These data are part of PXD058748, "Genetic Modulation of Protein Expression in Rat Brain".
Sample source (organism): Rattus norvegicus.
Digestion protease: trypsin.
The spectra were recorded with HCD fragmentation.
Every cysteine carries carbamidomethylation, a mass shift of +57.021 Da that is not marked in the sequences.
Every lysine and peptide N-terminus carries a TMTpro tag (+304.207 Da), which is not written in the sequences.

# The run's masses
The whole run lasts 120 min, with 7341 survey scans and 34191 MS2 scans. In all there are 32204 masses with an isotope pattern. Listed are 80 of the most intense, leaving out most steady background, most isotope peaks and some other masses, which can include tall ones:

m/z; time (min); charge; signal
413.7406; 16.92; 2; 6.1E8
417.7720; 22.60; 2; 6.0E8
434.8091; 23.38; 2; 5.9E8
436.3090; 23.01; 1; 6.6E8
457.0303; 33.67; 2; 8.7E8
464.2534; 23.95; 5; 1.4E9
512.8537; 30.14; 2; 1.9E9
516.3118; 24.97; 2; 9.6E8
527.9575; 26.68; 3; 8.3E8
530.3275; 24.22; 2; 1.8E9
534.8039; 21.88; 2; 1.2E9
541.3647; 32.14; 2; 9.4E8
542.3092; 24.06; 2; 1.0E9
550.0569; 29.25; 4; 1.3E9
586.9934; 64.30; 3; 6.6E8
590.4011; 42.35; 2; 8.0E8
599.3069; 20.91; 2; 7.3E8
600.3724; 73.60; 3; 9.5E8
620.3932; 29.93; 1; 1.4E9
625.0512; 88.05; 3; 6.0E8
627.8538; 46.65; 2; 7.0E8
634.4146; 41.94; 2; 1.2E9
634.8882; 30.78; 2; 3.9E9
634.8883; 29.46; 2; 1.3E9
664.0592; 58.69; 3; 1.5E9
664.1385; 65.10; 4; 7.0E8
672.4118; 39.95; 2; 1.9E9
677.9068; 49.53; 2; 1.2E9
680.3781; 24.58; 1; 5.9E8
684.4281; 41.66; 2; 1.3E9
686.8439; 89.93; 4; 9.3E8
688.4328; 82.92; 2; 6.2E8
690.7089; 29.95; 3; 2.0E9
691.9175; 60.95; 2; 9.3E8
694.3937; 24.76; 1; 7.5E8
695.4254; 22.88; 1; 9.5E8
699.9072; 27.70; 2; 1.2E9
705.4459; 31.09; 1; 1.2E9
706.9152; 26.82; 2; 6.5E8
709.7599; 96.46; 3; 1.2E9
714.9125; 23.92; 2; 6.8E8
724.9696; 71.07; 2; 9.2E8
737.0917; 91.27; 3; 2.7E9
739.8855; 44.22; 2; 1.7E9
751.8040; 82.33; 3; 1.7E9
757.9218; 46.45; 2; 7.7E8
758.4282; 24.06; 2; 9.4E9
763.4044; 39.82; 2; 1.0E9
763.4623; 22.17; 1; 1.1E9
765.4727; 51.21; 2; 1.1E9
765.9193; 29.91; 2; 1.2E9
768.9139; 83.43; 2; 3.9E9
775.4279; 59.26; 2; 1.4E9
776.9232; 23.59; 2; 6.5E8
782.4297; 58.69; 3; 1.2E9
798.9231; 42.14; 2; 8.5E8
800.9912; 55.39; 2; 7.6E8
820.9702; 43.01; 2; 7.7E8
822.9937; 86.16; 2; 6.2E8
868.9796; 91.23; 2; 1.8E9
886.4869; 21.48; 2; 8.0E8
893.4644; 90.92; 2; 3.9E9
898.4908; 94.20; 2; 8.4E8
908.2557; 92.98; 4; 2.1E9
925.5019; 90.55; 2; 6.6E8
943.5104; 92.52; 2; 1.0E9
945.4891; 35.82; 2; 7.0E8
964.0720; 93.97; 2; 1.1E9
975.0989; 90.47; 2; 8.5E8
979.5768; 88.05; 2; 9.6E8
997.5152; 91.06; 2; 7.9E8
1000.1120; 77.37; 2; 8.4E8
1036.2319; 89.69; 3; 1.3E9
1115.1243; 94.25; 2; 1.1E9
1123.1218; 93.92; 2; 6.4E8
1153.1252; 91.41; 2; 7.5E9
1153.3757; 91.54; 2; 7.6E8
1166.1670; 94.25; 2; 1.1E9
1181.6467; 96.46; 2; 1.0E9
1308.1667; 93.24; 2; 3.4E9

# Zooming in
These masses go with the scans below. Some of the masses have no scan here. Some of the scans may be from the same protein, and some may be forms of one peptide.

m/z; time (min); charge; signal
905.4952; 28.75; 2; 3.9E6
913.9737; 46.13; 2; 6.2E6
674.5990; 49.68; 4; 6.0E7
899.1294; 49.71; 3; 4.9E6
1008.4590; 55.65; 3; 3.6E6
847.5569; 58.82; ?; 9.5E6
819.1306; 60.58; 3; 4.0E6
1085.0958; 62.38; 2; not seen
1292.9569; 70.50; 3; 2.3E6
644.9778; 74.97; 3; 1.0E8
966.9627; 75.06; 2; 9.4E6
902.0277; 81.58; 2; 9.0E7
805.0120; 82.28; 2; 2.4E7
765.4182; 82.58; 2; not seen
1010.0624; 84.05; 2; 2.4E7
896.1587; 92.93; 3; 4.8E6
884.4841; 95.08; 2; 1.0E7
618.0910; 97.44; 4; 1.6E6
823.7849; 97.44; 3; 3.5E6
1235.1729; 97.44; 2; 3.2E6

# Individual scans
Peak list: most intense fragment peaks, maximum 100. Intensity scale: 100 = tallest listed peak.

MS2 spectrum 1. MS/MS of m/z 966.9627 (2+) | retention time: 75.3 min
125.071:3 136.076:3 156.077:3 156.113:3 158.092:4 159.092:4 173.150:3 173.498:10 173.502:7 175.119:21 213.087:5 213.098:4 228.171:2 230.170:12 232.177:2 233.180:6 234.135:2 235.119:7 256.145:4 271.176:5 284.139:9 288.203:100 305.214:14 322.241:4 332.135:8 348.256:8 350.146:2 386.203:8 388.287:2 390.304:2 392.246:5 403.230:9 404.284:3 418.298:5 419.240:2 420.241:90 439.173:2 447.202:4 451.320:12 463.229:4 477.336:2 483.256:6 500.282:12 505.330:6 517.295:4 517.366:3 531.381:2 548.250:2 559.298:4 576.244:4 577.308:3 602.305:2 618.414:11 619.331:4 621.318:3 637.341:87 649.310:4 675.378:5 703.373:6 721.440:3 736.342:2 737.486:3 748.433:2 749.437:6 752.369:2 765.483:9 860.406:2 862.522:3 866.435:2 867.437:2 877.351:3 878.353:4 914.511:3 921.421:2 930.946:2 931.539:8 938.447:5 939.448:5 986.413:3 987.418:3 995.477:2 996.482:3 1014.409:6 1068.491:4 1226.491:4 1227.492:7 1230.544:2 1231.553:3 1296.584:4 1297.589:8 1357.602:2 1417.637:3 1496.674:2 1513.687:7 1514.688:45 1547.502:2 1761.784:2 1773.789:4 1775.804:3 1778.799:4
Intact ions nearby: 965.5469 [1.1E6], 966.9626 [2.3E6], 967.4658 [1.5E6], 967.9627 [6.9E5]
Assignment: DPWYEWDHPDLR - very strong
Protein: NADH dehydrogenase [ubiquinone] 1 beta subcomplex subunit 8, mitochondrial (Ndufb8, B2RYS8)
Fragment matches: 175.119: y1 +R; 288.203: y2 +L; 403.230: y3 +D; 500.282: y4 +P; 637.341: y5 +H; 752.369: y6 +D; 938.447: y7 +W; 1230.544: y9 +YE; 1513.687: y11 +PW; 420.241: b1 +D; 517.295: b2 +P; 703.373: b3 +W; 866.435: b4 +Y; 995.477: b5 +E; 1296.584: b7 +WD; 158.092: y1-NH3; 271.176: y2-NH3; 386.203: y3-NH3; 483.256: y4-NH3; 619.331: y5-H2O; 921.421: y7-NH3; 392.246: a1; 675.378: a3; 213.087: int(PD); 235.119: int(HP); 256.145: int(PW-CO); 284.139: int(PW); 350.146: int(DHP); 439.173: int(WDH); 447.202: int(PWY); 463.229: int(HPDL); 576.244: int(PWYE); 877.351: int(PWYEWD); 136.076: immonium Y; 159.092: immonium W; 305.214: tag ion; 867.437: b4 isotope; 878.353: int(PWYEWD) isotope; 939.448: y7 isotope; 1231.553: y9 isotope

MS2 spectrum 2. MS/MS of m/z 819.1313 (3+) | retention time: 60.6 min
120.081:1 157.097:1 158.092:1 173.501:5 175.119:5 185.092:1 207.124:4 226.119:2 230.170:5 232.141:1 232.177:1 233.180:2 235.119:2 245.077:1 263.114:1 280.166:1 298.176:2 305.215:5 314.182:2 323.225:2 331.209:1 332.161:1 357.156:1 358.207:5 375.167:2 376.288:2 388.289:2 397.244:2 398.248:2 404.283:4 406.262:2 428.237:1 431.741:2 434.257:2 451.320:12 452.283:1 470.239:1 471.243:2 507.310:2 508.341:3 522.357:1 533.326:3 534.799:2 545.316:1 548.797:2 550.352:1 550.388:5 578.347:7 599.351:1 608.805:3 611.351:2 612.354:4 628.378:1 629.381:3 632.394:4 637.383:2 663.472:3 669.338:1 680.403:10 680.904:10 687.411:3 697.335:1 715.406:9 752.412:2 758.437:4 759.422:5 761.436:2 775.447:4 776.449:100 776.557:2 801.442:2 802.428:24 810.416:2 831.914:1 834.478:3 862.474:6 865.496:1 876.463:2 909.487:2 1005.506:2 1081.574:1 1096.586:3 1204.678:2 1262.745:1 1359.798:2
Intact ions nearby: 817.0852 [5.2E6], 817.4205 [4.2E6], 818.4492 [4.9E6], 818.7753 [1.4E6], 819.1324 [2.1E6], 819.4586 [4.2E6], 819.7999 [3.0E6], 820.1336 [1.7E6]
Assignment: TTAHFPHPPQCTLLVK - very strong
Protein: ER membrane protein complex subunit 1 (Emc1, A0A8I5ZYA8)
Fragment matches: 451.320: y1 +K; 550.388: y2 +V; 663.472: y3 +L; 776.557: y4 +L; 1262.745: y8; 1359.798: y9 +P; 680.403: y9 2+; 406.262: b1 +T; 507.310: b2 +T; 578.347: b3 +A; 715.406: b4 +H; 358.207: b4 2+; 862.474: b5 +F; 431.741: b5 2+; 1096.586: b7 +PH; 548.797: b7 2+; 550.352: a3; 687.411: a4; 834.478: a5; 357.156: int(CTL-H2O); 375.167: int(CTL); 697.335: int(PPQCTL); 120.081: immonium F; 305.215: tag ion; 680.904: y9 2+ isotope

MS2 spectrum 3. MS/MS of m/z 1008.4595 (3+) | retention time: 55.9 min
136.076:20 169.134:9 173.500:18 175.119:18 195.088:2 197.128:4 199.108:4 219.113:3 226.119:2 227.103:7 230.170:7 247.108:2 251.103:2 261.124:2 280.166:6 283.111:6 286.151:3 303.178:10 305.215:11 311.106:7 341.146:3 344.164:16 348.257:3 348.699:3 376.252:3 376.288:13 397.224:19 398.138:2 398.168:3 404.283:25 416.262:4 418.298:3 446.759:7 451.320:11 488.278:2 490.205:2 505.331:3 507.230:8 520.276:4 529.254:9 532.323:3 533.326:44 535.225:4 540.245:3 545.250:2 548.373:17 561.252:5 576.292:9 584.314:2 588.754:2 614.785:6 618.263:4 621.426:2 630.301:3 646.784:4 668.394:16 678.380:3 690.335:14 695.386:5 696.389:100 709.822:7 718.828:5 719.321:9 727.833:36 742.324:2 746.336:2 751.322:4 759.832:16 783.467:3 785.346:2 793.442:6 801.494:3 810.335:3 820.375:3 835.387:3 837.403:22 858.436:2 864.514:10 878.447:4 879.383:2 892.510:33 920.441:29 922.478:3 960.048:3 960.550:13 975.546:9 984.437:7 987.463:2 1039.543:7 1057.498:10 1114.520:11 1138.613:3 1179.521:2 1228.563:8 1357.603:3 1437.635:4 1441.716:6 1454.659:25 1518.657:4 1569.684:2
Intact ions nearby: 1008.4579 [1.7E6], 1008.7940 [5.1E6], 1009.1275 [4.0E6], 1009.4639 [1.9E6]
Assignment: VEYPVM(ox)YSTDPENGHM(ox)FNCIQR - very strong
Protein: Microsomal glutathione S-transferase 3 (Mgst3, D4ADS4)
Fragment matches: 175.119: y1 +R; 303.178: y2 +Q; 416.262: y3 +I; 576.292: y4 +C; 690.335: y5 +N; 837.403: y6 +F; 984.437: y7 +M(ox); 561.252: y8 2+ +H; 646.784: y10 2+ +NG; 1518.657: y12 +PE; 759.832: y12 2+; 404.283: b1 +V; 533.326: b2 +E; 696.389: b3 +Y; 793.442: b4 +P; 892.510: b5 +V; 1039.543: b6 +M(ox); 286.151: y2-NH3; 820.375: y6-NH3; 920.441: y7-CH4SO; 1057.498: y8-CH4SO; 529.254: y8-CH4SO 2+; 1114.520: y9-CH4SO; 1228.563: y10-CH4SO; 614.785: y10-CH4SO 2+; 1357.603: y11-CH4SO; 1454.659: y12-CH4SO; 727.833: y12-CH4SO 2+; 751.322: y12-NH3 2+; 1569.684: y13-CH4SO; 678.380: b3-H2O; 975.546: b6-CH4SO; 1138.613: b7-CH4SO; 1441.716: b10-CH4SO; 376.288: a1; 505.331: a2; 668.394: a3; 864.514: a5; 169.134: int(PV-CO); 195.088: int(GH); 197.128: int(PV); 199.108: int(PE-CO); 227.103: int(PE); 251.103: int(YS); 261.124: int(YP); 283.111: int(M(ox)Y-CO); 311.106: int(M(ox)Y); 341.146: int(PEN); 344.164: int(PVM(ox)); 398.138: int(M(ox)YS); 398.168: int(PENG); 507.230: int(YPVM(ox)); 535.225: int(PENGH); 136.076: immonium Y; 305.215: tag ion

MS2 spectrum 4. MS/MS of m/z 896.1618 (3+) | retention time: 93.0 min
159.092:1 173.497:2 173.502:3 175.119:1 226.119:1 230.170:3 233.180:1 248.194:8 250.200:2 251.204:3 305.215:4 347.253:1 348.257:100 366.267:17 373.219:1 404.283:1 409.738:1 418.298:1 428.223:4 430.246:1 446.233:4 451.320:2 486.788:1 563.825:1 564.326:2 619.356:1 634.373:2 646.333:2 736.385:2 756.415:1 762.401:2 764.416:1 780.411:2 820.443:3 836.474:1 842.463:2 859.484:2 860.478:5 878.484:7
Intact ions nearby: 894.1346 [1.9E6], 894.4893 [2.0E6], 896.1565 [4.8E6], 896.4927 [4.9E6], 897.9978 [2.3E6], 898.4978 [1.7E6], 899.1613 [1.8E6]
Assignment: LREDEGTWVQVSLLHFVPTR - strong
Protein: Myelin-associated glycoprotein (Mag, P07722)
Fragment matches: 175.119: y1 +R; 373.219: y3 +PT; 619.356: y5 +FV; 756.415: y6 +H; 418.298: b1 +L; 409.738: b4 2+ +RED; 646.333: b8 2+; 159.092: immonium W; 305.215: tag ion

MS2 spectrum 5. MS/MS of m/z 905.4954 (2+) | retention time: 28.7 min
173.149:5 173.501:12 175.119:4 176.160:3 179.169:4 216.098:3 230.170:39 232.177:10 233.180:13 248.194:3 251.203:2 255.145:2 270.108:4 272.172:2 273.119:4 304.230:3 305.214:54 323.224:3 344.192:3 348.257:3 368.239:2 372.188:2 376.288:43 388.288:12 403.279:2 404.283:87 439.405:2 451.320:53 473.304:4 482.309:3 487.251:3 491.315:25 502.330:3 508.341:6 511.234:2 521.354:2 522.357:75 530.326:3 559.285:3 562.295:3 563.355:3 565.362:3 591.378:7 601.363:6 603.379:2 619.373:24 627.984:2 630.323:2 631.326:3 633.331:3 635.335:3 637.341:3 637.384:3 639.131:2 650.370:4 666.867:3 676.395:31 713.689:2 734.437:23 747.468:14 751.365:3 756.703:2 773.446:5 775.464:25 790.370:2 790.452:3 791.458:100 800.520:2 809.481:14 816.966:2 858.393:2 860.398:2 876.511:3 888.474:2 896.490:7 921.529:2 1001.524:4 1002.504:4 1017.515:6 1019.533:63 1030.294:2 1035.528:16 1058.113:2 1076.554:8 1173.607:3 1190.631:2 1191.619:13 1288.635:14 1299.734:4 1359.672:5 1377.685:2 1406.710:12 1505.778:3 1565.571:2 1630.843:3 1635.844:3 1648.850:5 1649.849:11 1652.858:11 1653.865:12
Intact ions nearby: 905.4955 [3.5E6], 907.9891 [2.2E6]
Assignment: VSQGVEDGPDAK - very strong
Protein: SUMO-activating enzyme subunit 1 (Sae1, Q6AXQ0)
Fragment matches: 451.320: y1 +K; 522.357: y2 +A; 637.384: y3 +D; 734.437: y4 +P; 791.458: y5 +G; 1035.528: y7 +ED; 1191.619: y9 +GV; 1406.710: y11 +SQ; 404.283: b1 +V; 491.315: b2 +S; 619.373: b3 +Q; 676.395: b4 +G; 775.464: b5 +V; 1019.533: b7 +ED; 1076.554: b8 +G; 1173.607: b9 +P; 1288.635: b10 +D; 1359.672: b11 +A; 773.446: y5-H2O; 888.474: y6-H2O; 1017.515: y7-H2O; 559.285: y8-NH3 2+; 473.304: b2-H2O; 601.363: b3-H2O; 1001.524: b7-H2O; 1002.504: b7-NH3; 376.288: a1; 591.378: a3; 747.468: a5; 896.490: p-H2O 2+; 216.098: int(SQ); 270.108: int(DGP); 273.119: int(SQG); 372.188: int(SQGV); 305.214: tag ion

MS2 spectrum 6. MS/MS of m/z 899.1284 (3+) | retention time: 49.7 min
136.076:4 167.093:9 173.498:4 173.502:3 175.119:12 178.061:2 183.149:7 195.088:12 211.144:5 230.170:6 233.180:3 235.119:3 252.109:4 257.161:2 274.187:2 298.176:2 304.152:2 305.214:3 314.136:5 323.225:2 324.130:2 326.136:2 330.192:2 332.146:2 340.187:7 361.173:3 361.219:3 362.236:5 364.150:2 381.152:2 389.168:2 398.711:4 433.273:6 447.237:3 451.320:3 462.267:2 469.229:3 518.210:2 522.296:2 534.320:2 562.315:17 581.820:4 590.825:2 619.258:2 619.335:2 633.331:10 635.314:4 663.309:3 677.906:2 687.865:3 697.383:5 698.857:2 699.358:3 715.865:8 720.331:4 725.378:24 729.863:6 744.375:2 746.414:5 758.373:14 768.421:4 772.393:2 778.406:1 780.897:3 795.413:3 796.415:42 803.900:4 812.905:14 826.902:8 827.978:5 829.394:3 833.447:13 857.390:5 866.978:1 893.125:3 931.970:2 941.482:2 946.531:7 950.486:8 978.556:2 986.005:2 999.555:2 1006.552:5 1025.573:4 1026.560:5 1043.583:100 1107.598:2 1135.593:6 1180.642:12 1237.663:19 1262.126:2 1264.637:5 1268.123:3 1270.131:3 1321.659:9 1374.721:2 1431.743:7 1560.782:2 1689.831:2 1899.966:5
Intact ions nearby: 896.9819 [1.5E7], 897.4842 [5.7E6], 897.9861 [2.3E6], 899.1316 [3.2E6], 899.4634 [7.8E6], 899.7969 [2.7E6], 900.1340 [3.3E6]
Assignment: GAEYAPLEEGHGHPLSLGNTSVR - very strong
Protein: Probable proton-coupled zinc antiporter SLC30A3 (Slc30a3, Q6QIX3)
Fragment matches: 175.119: y1 +R; 274.187: y2 +V; 361.219: y3 +S; 462.267: y4 +T; 633.331: y6 +GN; 746.414: y7 +L; 833.447: y8 +S; 946.531: y9 +L; 1043.583: y10 +P; 522.296: y10 2+; 1180.642: y11 +H; 590.825: y11 2+; 1237.663: y12 +G; 619.335: y12 2+; 1374.721: y13 +H; 687.865: y13 2+; 1431.743: y14 +G; 1560.782: y15 +E; 780.897: y15 2+; 1689.831: y16 +E; 1899.966: y18 +PL; 950.486: y18 2+; 986.005: y19 2+ +A; 362.236: b1 +G; 433.273: b2 +A; 562.315: b3 +E; 725.378: b4 +Y; 796.415: b5 +A; 1006.552: b7 +PL; 1135.593: b8 +E; 1264.637: b9 +E; 1321.659: b10 +G; 729.863: b11 2+ +H; 758.373: b12 2+ +G; 826.902: b13 2+ +H; 931.970: b15 2+ +PL; 257.161: y2-NH3; 1025.573: y10-H2O; 1026.560: y10-NH3; 581.820: y11-H2O 2+; 941.482: y18-H2O 2+; 778.406: b5-H2O; 534.320: a3; 697.383: a4; 768.421: a5; 978.556: a7; 1107.598: a8; 893.125: p-H2O 3+; 167.093: int(GH-CO); 183.149: int(PL-CO); 195.088: int(GH); 211.144: int(PL); 235.119: int(HP); 252.109: int(GHG); 298.176: int(PLS); 324.130: int(EGH); 332.146: int(HGH); 340.187: int(PLE); 364.150: int(AEY); 381.152: int(EGHG); 389.168: int(GHGH); 469.229: int(PLEE); 663.309: int(PLEEGH); 136.076: immonium Y; 305.214: tag ion

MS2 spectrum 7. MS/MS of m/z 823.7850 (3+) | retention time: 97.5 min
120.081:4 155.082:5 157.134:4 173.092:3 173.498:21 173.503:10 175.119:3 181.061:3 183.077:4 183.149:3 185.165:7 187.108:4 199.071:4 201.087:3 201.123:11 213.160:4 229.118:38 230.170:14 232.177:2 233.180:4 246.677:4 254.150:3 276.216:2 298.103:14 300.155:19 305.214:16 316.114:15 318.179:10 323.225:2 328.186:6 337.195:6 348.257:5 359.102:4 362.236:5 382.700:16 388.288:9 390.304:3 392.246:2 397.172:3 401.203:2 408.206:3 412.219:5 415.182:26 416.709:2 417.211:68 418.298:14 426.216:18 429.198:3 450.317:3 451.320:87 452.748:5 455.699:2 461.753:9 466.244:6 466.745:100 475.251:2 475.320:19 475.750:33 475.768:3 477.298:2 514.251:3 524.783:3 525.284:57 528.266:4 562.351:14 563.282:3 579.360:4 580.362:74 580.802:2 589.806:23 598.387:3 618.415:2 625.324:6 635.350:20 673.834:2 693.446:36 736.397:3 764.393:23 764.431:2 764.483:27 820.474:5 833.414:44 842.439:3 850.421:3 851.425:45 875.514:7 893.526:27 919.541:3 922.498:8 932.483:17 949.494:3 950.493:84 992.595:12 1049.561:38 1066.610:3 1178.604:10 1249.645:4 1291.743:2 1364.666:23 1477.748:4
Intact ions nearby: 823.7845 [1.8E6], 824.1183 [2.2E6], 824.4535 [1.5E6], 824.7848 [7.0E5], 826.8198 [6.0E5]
Assignment: GLCESVVEADLVEALEK - very strong
Protein: Heterogeneous nuclear ribonucleoprotein L-like (Hnrnpll, A0ABK0M262)
Fragment matches: 451.320: y1 +K; 580.362: y2 +E; 693.446: y3 +L; 764.483: y4 +A; 893.526: y5 +E; 992.595: y6 +V; 1291.743: y9 +ADL; 362.236: b1 +G; 475.320: b2 +L; 635.350: b3 +C; 764.393: b4 +E; 851.425: b5 +S; 950.493: b6 +V; 1049.561: b7 +V; 1178.604: b8 +E; 1249.645: b9 +A; 1364.666: b10 +D; 1477.748: b11 +L; 562.351: y2-H2O; 875.514: y5-H2O; 833.414: b5-H2O; 932.483: b6-H2O; 736.397: a4; 922.498: a6; 173.092: int(EA-CO); 183.077: int(EA-H2O); 185.165: int(LV-CO); 187.108: int(SV); 201.087: int(EA); 201.123: int(VE-CO); 213.160: int(LV); 229.118: int(VE); 298.103: int(EAD-H2O); 300.155: int(VEA); 316.114: int(EAD); 328.186: int(VVE); 415.182: int(VEAD); 429.198: int(EADL); 305.214: tag ion

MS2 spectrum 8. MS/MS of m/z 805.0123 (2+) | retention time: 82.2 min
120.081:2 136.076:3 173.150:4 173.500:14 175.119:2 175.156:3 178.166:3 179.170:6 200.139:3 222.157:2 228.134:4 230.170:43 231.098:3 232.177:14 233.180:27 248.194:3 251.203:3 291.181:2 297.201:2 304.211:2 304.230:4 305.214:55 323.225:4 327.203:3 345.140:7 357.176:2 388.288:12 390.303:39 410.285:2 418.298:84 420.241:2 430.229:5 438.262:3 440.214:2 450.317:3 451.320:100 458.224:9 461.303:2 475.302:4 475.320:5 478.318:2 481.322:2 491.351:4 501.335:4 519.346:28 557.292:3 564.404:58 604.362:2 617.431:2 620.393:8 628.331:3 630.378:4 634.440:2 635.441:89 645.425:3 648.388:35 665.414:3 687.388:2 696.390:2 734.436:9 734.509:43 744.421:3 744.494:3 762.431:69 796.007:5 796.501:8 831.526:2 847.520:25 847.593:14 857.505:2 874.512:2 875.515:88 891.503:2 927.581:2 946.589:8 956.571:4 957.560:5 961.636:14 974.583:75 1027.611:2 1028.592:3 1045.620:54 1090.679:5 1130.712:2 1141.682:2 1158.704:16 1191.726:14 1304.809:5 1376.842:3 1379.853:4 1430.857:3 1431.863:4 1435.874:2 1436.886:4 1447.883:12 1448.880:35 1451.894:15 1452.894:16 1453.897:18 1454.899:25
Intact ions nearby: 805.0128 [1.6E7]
Assignment: LTENLVALK - very strong
Protein: Cyclin-dependent kinase 17 (Cdk17, O35831) (or a close relative)
Fragment matches: 451.320: y1 +K; 564.404: y2 +L; 635.441: y3 +A; 734.509: y4 +V; 847.593: y5 +L; 961.636: y6 +N; 481.322: y6 2+; 1090.679: y7 +E; 1191.726: y8 +T; 418.298: b1 +L; 519.346: b2 +T; 648.388: b3 +E; 762.431: b4 +N; 875.515: b5 +L; 974.583: b6 +V; 1045.620: b7 +A; 1158.704: b8 +L; 617.431: y3-H2O; 501.335: b2-H2O; 630.378: b3-H2O; 744.421: b4-H2O; 857.505: b5-H2O; 956.571: b6-H2O; 957.560: b6-NH3; 1027.611: b7-H2O; 1028.592: b7-NH3; 1141.682: b8-NH3; 390.303: a1; 491.351: a2; 620.393: a3; 734.436: a4; 847.520: a5; 946.589: a6; 1130.712: a8; 796.007: p-H2O 2+; 796.501: p-NH3 2+; 200.139: int(NL-CO); 228.134: int(NL); 231.098: int(TE); 327.203: int(NLV); 345.140: int(TEN); 357.176: int(ENL); 458.224: int(TENL); 305.214: tag ion

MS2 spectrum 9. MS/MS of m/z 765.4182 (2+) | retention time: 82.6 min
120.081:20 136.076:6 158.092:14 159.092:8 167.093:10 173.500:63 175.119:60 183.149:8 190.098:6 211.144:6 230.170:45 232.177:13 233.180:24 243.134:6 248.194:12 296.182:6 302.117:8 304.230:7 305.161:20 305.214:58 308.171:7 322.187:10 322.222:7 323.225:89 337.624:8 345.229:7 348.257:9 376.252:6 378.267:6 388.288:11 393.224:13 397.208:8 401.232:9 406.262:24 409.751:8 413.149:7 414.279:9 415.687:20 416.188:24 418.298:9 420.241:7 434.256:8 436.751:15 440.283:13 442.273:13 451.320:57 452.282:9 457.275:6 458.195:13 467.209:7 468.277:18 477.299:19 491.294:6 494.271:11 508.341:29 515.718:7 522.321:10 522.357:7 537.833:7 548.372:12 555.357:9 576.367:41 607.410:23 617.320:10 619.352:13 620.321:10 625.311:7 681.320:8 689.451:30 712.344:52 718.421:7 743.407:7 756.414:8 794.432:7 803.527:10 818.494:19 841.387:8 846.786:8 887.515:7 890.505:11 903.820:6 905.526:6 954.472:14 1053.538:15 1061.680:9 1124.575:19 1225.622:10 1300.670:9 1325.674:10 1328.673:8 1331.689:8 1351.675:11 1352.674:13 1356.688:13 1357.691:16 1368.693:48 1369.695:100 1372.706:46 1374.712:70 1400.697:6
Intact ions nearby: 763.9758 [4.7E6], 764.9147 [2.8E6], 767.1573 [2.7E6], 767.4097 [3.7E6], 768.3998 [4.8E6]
Assignment: TAVLESMTAFR - very strong
Protein: Delta-aminolevulinic acid dehydratase (Alad, P06214)
Fragment matches: 175.119: y1 +R; 322.187: y2 +F; 393.224: y3 +A; 494.271: y4 +T; 625.311: y5 +M; 712.344: y6 +S; 841.387: y7 +E; 954.472: y8 +L; 1053.538: y9 +V; 1124.575: y10 +A; 406.262: b1 +T; 477.299: b2 +A; 576.367: b3 +V; 689.451: b4 +L; 818.494: b5 +E; 905.526: b6 +S; 158.092: y1-NH3; 305.161: y2-NH3; 887.515: b6-H2O; 378.267: a1; 548.372: a3; 756.414: p-H2O 2+; 120.081: immonium F; 305.214: tag ion

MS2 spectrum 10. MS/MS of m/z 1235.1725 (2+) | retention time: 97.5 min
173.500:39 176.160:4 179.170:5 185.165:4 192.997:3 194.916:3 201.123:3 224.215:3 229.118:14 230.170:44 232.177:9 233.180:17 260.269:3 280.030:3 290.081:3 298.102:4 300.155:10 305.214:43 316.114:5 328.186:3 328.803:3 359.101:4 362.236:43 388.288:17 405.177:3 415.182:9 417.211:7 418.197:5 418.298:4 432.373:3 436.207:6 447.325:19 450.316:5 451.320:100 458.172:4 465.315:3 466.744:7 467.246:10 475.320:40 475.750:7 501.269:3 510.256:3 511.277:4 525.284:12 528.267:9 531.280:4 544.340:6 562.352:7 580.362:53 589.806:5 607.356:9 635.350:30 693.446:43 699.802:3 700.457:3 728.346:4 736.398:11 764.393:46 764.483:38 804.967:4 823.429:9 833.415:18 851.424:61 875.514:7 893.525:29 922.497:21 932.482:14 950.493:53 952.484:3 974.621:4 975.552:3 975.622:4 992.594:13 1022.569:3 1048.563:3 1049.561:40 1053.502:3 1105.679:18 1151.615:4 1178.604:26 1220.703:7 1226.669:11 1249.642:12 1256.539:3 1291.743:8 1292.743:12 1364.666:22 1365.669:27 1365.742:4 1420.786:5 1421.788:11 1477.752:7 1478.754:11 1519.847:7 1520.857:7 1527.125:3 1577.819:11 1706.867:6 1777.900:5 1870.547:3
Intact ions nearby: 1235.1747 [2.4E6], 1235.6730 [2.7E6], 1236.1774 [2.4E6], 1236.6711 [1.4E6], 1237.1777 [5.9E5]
The same neutral mass as scan 7, at another charge and at about the same time. Shared peaks include that scan's b11, y1, y2, y3, y4, y5, y6 and y9.
Assignment: GLCESVVEADLVEALEK - very strong
Protein: Heterogeneous nuclear ribonucleoprotein L-like (Hnrnpll, A0ABK0M262)
Fragment matches: 451.320: y1 +K; 580.362: y2 +E; 693.446: y3 +L; 764.483: y4 +A; 893.525: y5 +E; 992.594: y6 +V; 1105.679: y7 +L; 1220.703: y8 +D; 1291.743: y9 +A; 1420.786: y10 +E; 1519.847: y11 +V; 362.236: b1 +G; 475.320: b2 +L; 635.350: b3 +C; 764.393: b4 +E; 851.424: b5 +S; 950.493: b6 +V; 1049.561: b7 +V; 1178.604: b8 +E; 1249.642: b9 +A; 1364.666: b10 +D; 1477.752: b11 +L; 562.352: y2-H2O; 875.514: y5-H2O; 833.415: b5-H2O; 932.482: b6-H2O; 447.325: a2; 607.356: a3; 736.398: a4; 823.429: a5; 922.497: a6; 1226.669: p-NH3 2+; 201.123: int(VE-CO); 229.118: int(VE); 290.081: int(CE); 298.102: int(EAD-H2O); 300.155: int(VEA); 316.114: int(EAD); 328.186: int(VVE); 415.182: int(VEAD); 305.214: tag ion; 1292.743: y9 isotope; 1365.669: b10 isotope; 1478.754: b11 isotope; 1520.857: y11 isotope

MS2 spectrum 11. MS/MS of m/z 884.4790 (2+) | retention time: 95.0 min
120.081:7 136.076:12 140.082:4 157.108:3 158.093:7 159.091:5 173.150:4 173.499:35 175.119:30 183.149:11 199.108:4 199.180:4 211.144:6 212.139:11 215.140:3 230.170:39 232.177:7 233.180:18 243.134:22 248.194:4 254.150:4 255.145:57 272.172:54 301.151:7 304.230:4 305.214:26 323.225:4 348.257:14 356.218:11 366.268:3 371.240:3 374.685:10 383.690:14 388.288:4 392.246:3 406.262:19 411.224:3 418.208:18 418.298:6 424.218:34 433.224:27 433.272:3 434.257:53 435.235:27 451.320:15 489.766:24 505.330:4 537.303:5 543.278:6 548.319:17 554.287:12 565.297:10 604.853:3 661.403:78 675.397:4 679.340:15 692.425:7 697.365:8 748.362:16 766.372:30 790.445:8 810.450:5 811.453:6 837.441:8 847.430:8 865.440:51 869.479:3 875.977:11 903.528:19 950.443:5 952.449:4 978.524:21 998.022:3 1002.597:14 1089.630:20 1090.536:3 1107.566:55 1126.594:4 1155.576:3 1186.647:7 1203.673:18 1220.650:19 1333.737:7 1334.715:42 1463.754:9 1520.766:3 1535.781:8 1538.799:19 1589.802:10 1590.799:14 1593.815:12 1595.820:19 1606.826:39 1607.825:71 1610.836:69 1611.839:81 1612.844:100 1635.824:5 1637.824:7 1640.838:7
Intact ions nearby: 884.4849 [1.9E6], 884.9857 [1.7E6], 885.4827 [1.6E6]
Assignment: EMNSVLEILYPR - strong
Protein: Cartilage acidic protein 1 (Crtac1, A0A096MJG4)
Fragment matches: 175.119: y1 +R; 272.172: y2 +P; 435.235: y3 +Y; 548.319: y4 +L; 661.403: y5 +I; 790.445: y6 +E; 903.528: y7 +L; 1002.597: y8 +V; 1089.630: y9 +S; 1203.673: y10 +N; 1334.715: y11 +M; 434.257: b1 +E; 565.297: b2 +M; 679.340: b3 +N; 766.372: b4 +S; 865.440: b5 +V; 978.524: b6 +L; 1107.566: b7 +E; 1220.650: b8 +I; 1333.737: b9 +L; 157.108: y1-H2O; 158.093: y1-NH3; 255.145: y2-NH3; 418.208: y3-NH3; 1186.647: y10-NH3; 748.362: b4-H2O; 847.430: b5-H2O; 1090.536: b7-NH3; 406.262: a1; 537.303: a2; 837.441: a5; 875.977: p-NH3 2+; 215.140: int(LE-CO); 243.134: int(LE); 301.151: int(NSV); 356.218: int(LEI); 136.076: immonium Y; 305.214: tag ion

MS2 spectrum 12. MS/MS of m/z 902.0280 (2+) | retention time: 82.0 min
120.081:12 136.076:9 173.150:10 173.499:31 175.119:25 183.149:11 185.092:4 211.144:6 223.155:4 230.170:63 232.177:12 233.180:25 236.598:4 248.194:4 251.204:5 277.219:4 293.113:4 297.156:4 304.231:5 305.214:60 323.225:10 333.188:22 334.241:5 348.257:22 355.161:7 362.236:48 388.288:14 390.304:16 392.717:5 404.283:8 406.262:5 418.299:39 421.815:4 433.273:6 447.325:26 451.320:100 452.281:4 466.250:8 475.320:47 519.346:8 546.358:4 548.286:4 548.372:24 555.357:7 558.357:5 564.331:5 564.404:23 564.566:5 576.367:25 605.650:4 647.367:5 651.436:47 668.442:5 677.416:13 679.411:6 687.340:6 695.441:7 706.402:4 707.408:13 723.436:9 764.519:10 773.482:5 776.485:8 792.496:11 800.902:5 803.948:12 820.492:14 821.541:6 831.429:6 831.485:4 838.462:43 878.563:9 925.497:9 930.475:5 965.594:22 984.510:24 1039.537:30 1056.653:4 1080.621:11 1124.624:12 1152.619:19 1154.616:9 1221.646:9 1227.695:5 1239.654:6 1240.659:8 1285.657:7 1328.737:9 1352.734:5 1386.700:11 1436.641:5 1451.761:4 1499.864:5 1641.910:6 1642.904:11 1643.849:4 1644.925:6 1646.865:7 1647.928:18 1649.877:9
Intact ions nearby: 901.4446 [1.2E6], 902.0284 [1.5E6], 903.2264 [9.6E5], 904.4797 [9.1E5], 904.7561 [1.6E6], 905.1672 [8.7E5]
Assignment: GITFDSGGISIK - very strong
Protein: Cytosol aminopeptidase (Lap3, Q68FS4)
Fragment matches: 451.320: y1 +K; 564.404: y2 +I; 651.436: y3 +S; 764.519: y4 +I; 821.541: y5 +G; 878.563: y6 +G; 965.594: y7 +S; 1080.621: y8 +D; 1227.695: y9 +F; 1328.737: y10 +T; 362.236: b1 +G; 475.320: b2 +I; 576.367: b3 +T; 723.436: b4 +F; 838.462: b5 +D; 925.497: b6 +S; 1039.537: b8 +GG; 1152.619: b9 +I; 1239.654: b10 +S; 1352.734: b11 +I; 558.357: b3-H2O; 1221.646: b10-H2O; 334.241: a1; 447.325: a2; 548.372: a3; 695.441: a4; 1124.624: a9; 120.081: immonium F; 305.214: tag ion; 1240.659: b10 isotope

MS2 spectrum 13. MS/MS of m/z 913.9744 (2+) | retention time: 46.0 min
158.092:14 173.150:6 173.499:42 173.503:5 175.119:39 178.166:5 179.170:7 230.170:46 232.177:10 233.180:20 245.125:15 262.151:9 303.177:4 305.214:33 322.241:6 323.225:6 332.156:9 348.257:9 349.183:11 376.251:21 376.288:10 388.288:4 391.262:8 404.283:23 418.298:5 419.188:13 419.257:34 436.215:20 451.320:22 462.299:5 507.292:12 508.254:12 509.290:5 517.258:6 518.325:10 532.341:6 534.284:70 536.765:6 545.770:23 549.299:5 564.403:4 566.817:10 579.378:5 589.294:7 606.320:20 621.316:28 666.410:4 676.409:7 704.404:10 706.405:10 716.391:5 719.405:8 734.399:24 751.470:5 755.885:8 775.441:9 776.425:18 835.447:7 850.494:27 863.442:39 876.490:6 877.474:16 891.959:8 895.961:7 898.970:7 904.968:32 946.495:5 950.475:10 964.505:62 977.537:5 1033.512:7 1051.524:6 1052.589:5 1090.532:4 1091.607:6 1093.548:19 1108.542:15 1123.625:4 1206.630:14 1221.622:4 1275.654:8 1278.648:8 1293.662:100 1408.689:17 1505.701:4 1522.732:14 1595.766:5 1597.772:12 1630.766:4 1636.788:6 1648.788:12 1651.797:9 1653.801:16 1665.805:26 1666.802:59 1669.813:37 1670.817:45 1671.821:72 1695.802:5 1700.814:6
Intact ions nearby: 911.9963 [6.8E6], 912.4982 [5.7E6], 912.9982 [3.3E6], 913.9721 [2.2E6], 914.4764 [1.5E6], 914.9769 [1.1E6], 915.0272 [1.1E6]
Assignment: NDSLESTGLGLSSSR - very strong
Protein: Syndetin (Vps50, F1LSG8)
Fragment matches: 175.119: y1 +R; 262.151: y2 +S; 349.183: y3 +S; 436.215: y4 +S; 549.299: y5 +L; 606.320: y6 +G; 719.405: y7 +L; 776.425: y8 +G; 877.474: y9 +T; 964.505: y10 +S; 1093.548: y11 +E; 1206.630: y12 +L; 1293.662: y13 +S; 1408.689: y14 +D; 419.257: b1 +N; 534.284: b2 +D; 621.316: b3 +S; 734.399: b4 +L; 863.442: b5 +E; 950.475: b6 +S; 1051.524: b7 +T; 1108.542: b8 +G; 1221.622: b9 +L; 1278.648: b10 +G; 158.092: y1-NH3; 245.125: y2-NH3; 332.156: y3-NH3; 419.188: y4-NH3; 589.294: y6-NH3; 946.495: y10-H2O; 1275.654: y13-H2O; 517.258: b2-NH3; 716.391: b4-H2O; 1033.512: b7-H2O; 1090.532: b8-H2O; 391.262: a1; 706.405: a4; 835.447: a5; 904.968: p-H2O 2+; 305.214: tag ion

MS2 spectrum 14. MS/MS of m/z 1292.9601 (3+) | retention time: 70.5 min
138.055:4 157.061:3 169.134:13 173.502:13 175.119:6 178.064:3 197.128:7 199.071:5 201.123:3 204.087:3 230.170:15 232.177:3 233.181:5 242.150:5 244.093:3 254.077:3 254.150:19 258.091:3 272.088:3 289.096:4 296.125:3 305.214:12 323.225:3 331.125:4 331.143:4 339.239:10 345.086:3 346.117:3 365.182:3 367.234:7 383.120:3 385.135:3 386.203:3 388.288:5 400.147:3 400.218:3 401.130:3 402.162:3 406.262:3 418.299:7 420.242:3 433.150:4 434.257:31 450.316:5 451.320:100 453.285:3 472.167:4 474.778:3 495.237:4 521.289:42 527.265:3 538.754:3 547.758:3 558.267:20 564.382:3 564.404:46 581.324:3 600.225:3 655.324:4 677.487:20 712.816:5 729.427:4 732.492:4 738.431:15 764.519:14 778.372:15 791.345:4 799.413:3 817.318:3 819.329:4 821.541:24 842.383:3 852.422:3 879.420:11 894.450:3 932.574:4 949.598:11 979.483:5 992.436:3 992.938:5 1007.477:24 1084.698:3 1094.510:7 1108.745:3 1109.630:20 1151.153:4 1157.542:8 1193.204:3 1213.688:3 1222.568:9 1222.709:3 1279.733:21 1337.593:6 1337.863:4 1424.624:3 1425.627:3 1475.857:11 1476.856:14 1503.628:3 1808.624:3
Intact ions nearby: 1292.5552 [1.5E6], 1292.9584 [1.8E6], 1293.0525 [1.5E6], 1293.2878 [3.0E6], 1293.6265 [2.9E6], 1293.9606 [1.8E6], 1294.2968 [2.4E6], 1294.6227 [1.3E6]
Assignment: ESPCTQSQDSCSLQASDSEPVGLCQGSLIK - very strong
Protein: Fetuin-B (Fetub, Q9QX79)
Fragment matches: 451.320: y1 +K; 564.404: y2 +I; 677.487: y3 +L; 764.519: y4 +S; 821.541: y5 +G; 949.598: y6 +Q; 1109.630: y7 +C; 1222.709: y8 +L; 1279.733: y9 +G; 1475.857: y11 +PV; 738.431: y11 2+; 434.257: b1 +E; 521.289: b2 +S; 778.372: b4 +PC; 879.420: b5 +T; 1007.477: b6 +Q; 1094.510: b7 +S; 1222.568: b8 +Q; 1337.593: b9 +D; 1424.624: b10 +S; 932.574: y6-NH3; 729.427: y11-H2O 2+; 406.262: a1; 979.483: a6; 169.134: int(PV-CO); 197.128: int(PV); 201.123: int(SL); 242.150: int(LQ); 244.093: int(QD); 254.150: int(PVG); 258.091: int(PC); 289.096: int(CQ); 331.125: int(SQD); 331.143: int(GLC); 346.117: int(CQG); 367.234: int(PVGL); 386.203: int(QGSL); 400.218: int(SLQA); 402.162: int(QASD); 433.150: int(CQGS); 527.265: int(PVGLC); 655.324: int(PVGLCQ); 305.214: tag ion; 1425.627: b10 isotope; 1476.856: y11 isotope

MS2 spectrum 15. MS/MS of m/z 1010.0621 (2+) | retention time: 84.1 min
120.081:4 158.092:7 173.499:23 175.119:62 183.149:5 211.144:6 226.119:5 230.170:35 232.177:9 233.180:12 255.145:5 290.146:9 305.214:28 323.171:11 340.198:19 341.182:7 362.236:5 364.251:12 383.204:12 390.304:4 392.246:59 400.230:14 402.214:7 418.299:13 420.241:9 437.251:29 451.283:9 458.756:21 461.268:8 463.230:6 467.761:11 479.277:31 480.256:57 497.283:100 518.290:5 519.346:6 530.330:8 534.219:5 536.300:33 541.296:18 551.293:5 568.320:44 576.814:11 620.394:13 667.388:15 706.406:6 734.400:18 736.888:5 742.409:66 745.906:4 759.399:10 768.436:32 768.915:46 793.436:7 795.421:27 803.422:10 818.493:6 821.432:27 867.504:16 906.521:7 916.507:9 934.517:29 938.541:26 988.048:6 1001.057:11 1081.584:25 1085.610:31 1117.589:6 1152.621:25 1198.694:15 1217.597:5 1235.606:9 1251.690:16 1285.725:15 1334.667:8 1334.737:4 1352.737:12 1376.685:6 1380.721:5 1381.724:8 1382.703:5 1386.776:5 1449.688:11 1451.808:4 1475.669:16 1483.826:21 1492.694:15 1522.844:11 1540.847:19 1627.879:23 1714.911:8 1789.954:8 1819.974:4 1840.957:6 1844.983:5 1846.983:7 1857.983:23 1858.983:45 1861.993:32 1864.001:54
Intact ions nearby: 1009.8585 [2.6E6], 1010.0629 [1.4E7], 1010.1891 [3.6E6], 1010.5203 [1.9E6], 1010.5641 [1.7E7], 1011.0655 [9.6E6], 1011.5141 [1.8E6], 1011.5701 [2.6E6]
Assignment: SSGPTSLFAVTVAPPGAR - very strong
Protein: Heterogeneous nuclear ribonucleoprotein U (Hnrnpu, Q6IMY8)
Fragment matches: 175.119: y1 +R; 400.230: y4 +PGA; 497.283: y5 +P; 568.320: y6 +A; 667.388: y7 +V; 768.436: y8 +T; 867.504: y9 +V; 938.541: y10 +A; 1085.610: y11 +F; 1198.694: y12 +L; 1285.725: y13 +S; 1386.776: y14 +T; 1483.826: y15 +P; 742.409: y15 2+; 1540.847: y16 +G; 1627.879: y17 +S; 392.246: b1 +S; 479.277: b2 +S; 536.300: b3 +G; 734.400: b5 +PT; 821.432: b6 +S; 934.517: b7 +L; 1081.584: b8 +F; 1152.621: b9 +A; 1251.690: b10 +V; 1352.737: b11 +T; 1451.808: b12 +V; 1522.844: b13 +A; 158.092: y1-NH3; 383.204: y4-NH3; 480.256: y5-NH3; 551.293: y6-NH3; 461.268: b2-H2O; 518.290: b3-H2O; 803.422: b6-H2O; 916.507: b7-H2O; 1334.737: b11-H2O; 364.251: a1; 451.283: a2; 706.406: a5; 793.436: a6; 906.521: a7; 1001.057: p-H2O 2+; 226.119: int(PGA); 323.171: int(APPG); 120.081: immonium F; 305.214: tag ion

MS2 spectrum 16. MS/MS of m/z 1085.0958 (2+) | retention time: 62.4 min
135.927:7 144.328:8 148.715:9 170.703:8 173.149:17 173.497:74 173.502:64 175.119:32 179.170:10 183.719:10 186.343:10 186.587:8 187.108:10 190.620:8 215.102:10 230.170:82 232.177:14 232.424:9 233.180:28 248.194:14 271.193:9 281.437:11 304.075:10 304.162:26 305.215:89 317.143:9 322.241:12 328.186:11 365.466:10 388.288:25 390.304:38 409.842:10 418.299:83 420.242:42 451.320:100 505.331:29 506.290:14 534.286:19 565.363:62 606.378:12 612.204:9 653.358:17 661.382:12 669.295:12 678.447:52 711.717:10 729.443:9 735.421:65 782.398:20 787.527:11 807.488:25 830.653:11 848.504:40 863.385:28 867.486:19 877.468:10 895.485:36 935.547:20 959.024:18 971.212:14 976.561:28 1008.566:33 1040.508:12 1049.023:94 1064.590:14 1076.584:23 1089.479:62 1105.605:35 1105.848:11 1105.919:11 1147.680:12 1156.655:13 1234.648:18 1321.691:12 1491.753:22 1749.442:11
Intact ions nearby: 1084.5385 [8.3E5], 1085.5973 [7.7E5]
Assignment: LSTELQEEQELNK - very strong
Protein: BRCA1-associated protein (Brap, A6J1D1)
Fragment matches: 451.320: y1 +K; 565.363: y2 +N; 678.447: y3 +L; 807.488: y4 +E; 935.547: y5 +Q; 1064.590: y6 +E; 1321.691: y8 +QE; 418.299: b1 +L; 505.331: b2 +S; 606.378: b3 +T; 735.421: b4 +E; 848.504: b5 +L; 976.561: b6 +Q; 1105.605: b7 +E; 1234.648: b8 +E; 1491.753: b10 +QE; 390.304: a1; 1076.584: p-NH3 2+; 305.215: tag ion

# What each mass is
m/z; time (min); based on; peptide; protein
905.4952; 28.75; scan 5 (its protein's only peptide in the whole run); VSQGVEDGPDAK; Sae1 (rests on one peptide)
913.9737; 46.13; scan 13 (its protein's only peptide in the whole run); NDSLESTGLGLSSSR; Vps50 (rests on one peptide)
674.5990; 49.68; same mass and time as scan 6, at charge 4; GAEYAPLEEGHGHPLSLGNTSVR; Slc30a3
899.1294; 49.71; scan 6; GAEYAPLEEGHGHPLSLGNTSVR; Slc30a3
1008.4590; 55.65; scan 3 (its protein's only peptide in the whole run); VEYPVM(ox)YSTDPENGHM(ox)FNCIQR; Mgst3 (rests on one peptide)
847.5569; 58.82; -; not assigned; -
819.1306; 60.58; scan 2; TTAHFPHPPQCTLLVK; Emc1
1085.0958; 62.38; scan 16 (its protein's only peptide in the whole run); LSTELQEEQELNK; Brap (rests on one peptide)
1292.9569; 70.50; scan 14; ESPCTQSQDSCSLQASDSEPVGLCQGSLIK; Fetub
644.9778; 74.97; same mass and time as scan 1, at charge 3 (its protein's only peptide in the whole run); DPWYEWDHPDLR; Ndufb8 (rests on one peptide)
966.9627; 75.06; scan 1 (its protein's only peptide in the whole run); DPWYEWDHPDLR; Ndufb8 (rests on one peptide)
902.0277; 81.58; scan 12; GITFDSGGISIK; Lap3
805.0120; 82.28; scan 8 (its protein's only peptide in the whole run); LTENLVALK; Cdk17 (or a close relative) (rests on one peptide)
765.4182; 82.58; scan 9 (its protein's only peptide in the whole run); TAVLESMTAFR; Alad (rests on one peptide)
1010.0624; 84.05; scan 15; SSGPTSLFAVTVAPPGAR; Hnrnpu
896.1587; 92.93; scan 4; LREDEGTWVQVSLLHFVPTR; Mag
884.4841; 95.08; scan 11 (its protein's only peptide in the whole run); EMNSVLEILYPR; Crtac1 (rests on one peptide)
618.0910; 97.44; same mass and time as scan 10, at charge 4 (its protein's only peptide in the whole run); GLCESVVEADLVEALEK; Hnrnpll (rests on one peptide)
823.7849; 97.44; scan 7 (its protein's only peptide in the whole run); GLCESVVEADLVEALEK; Hnrnpll (rests on one peptide)
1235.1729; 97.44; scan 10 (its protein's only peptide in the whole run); GLCESVVEADLVEALEK; Hnrnpll (rests on one peptide)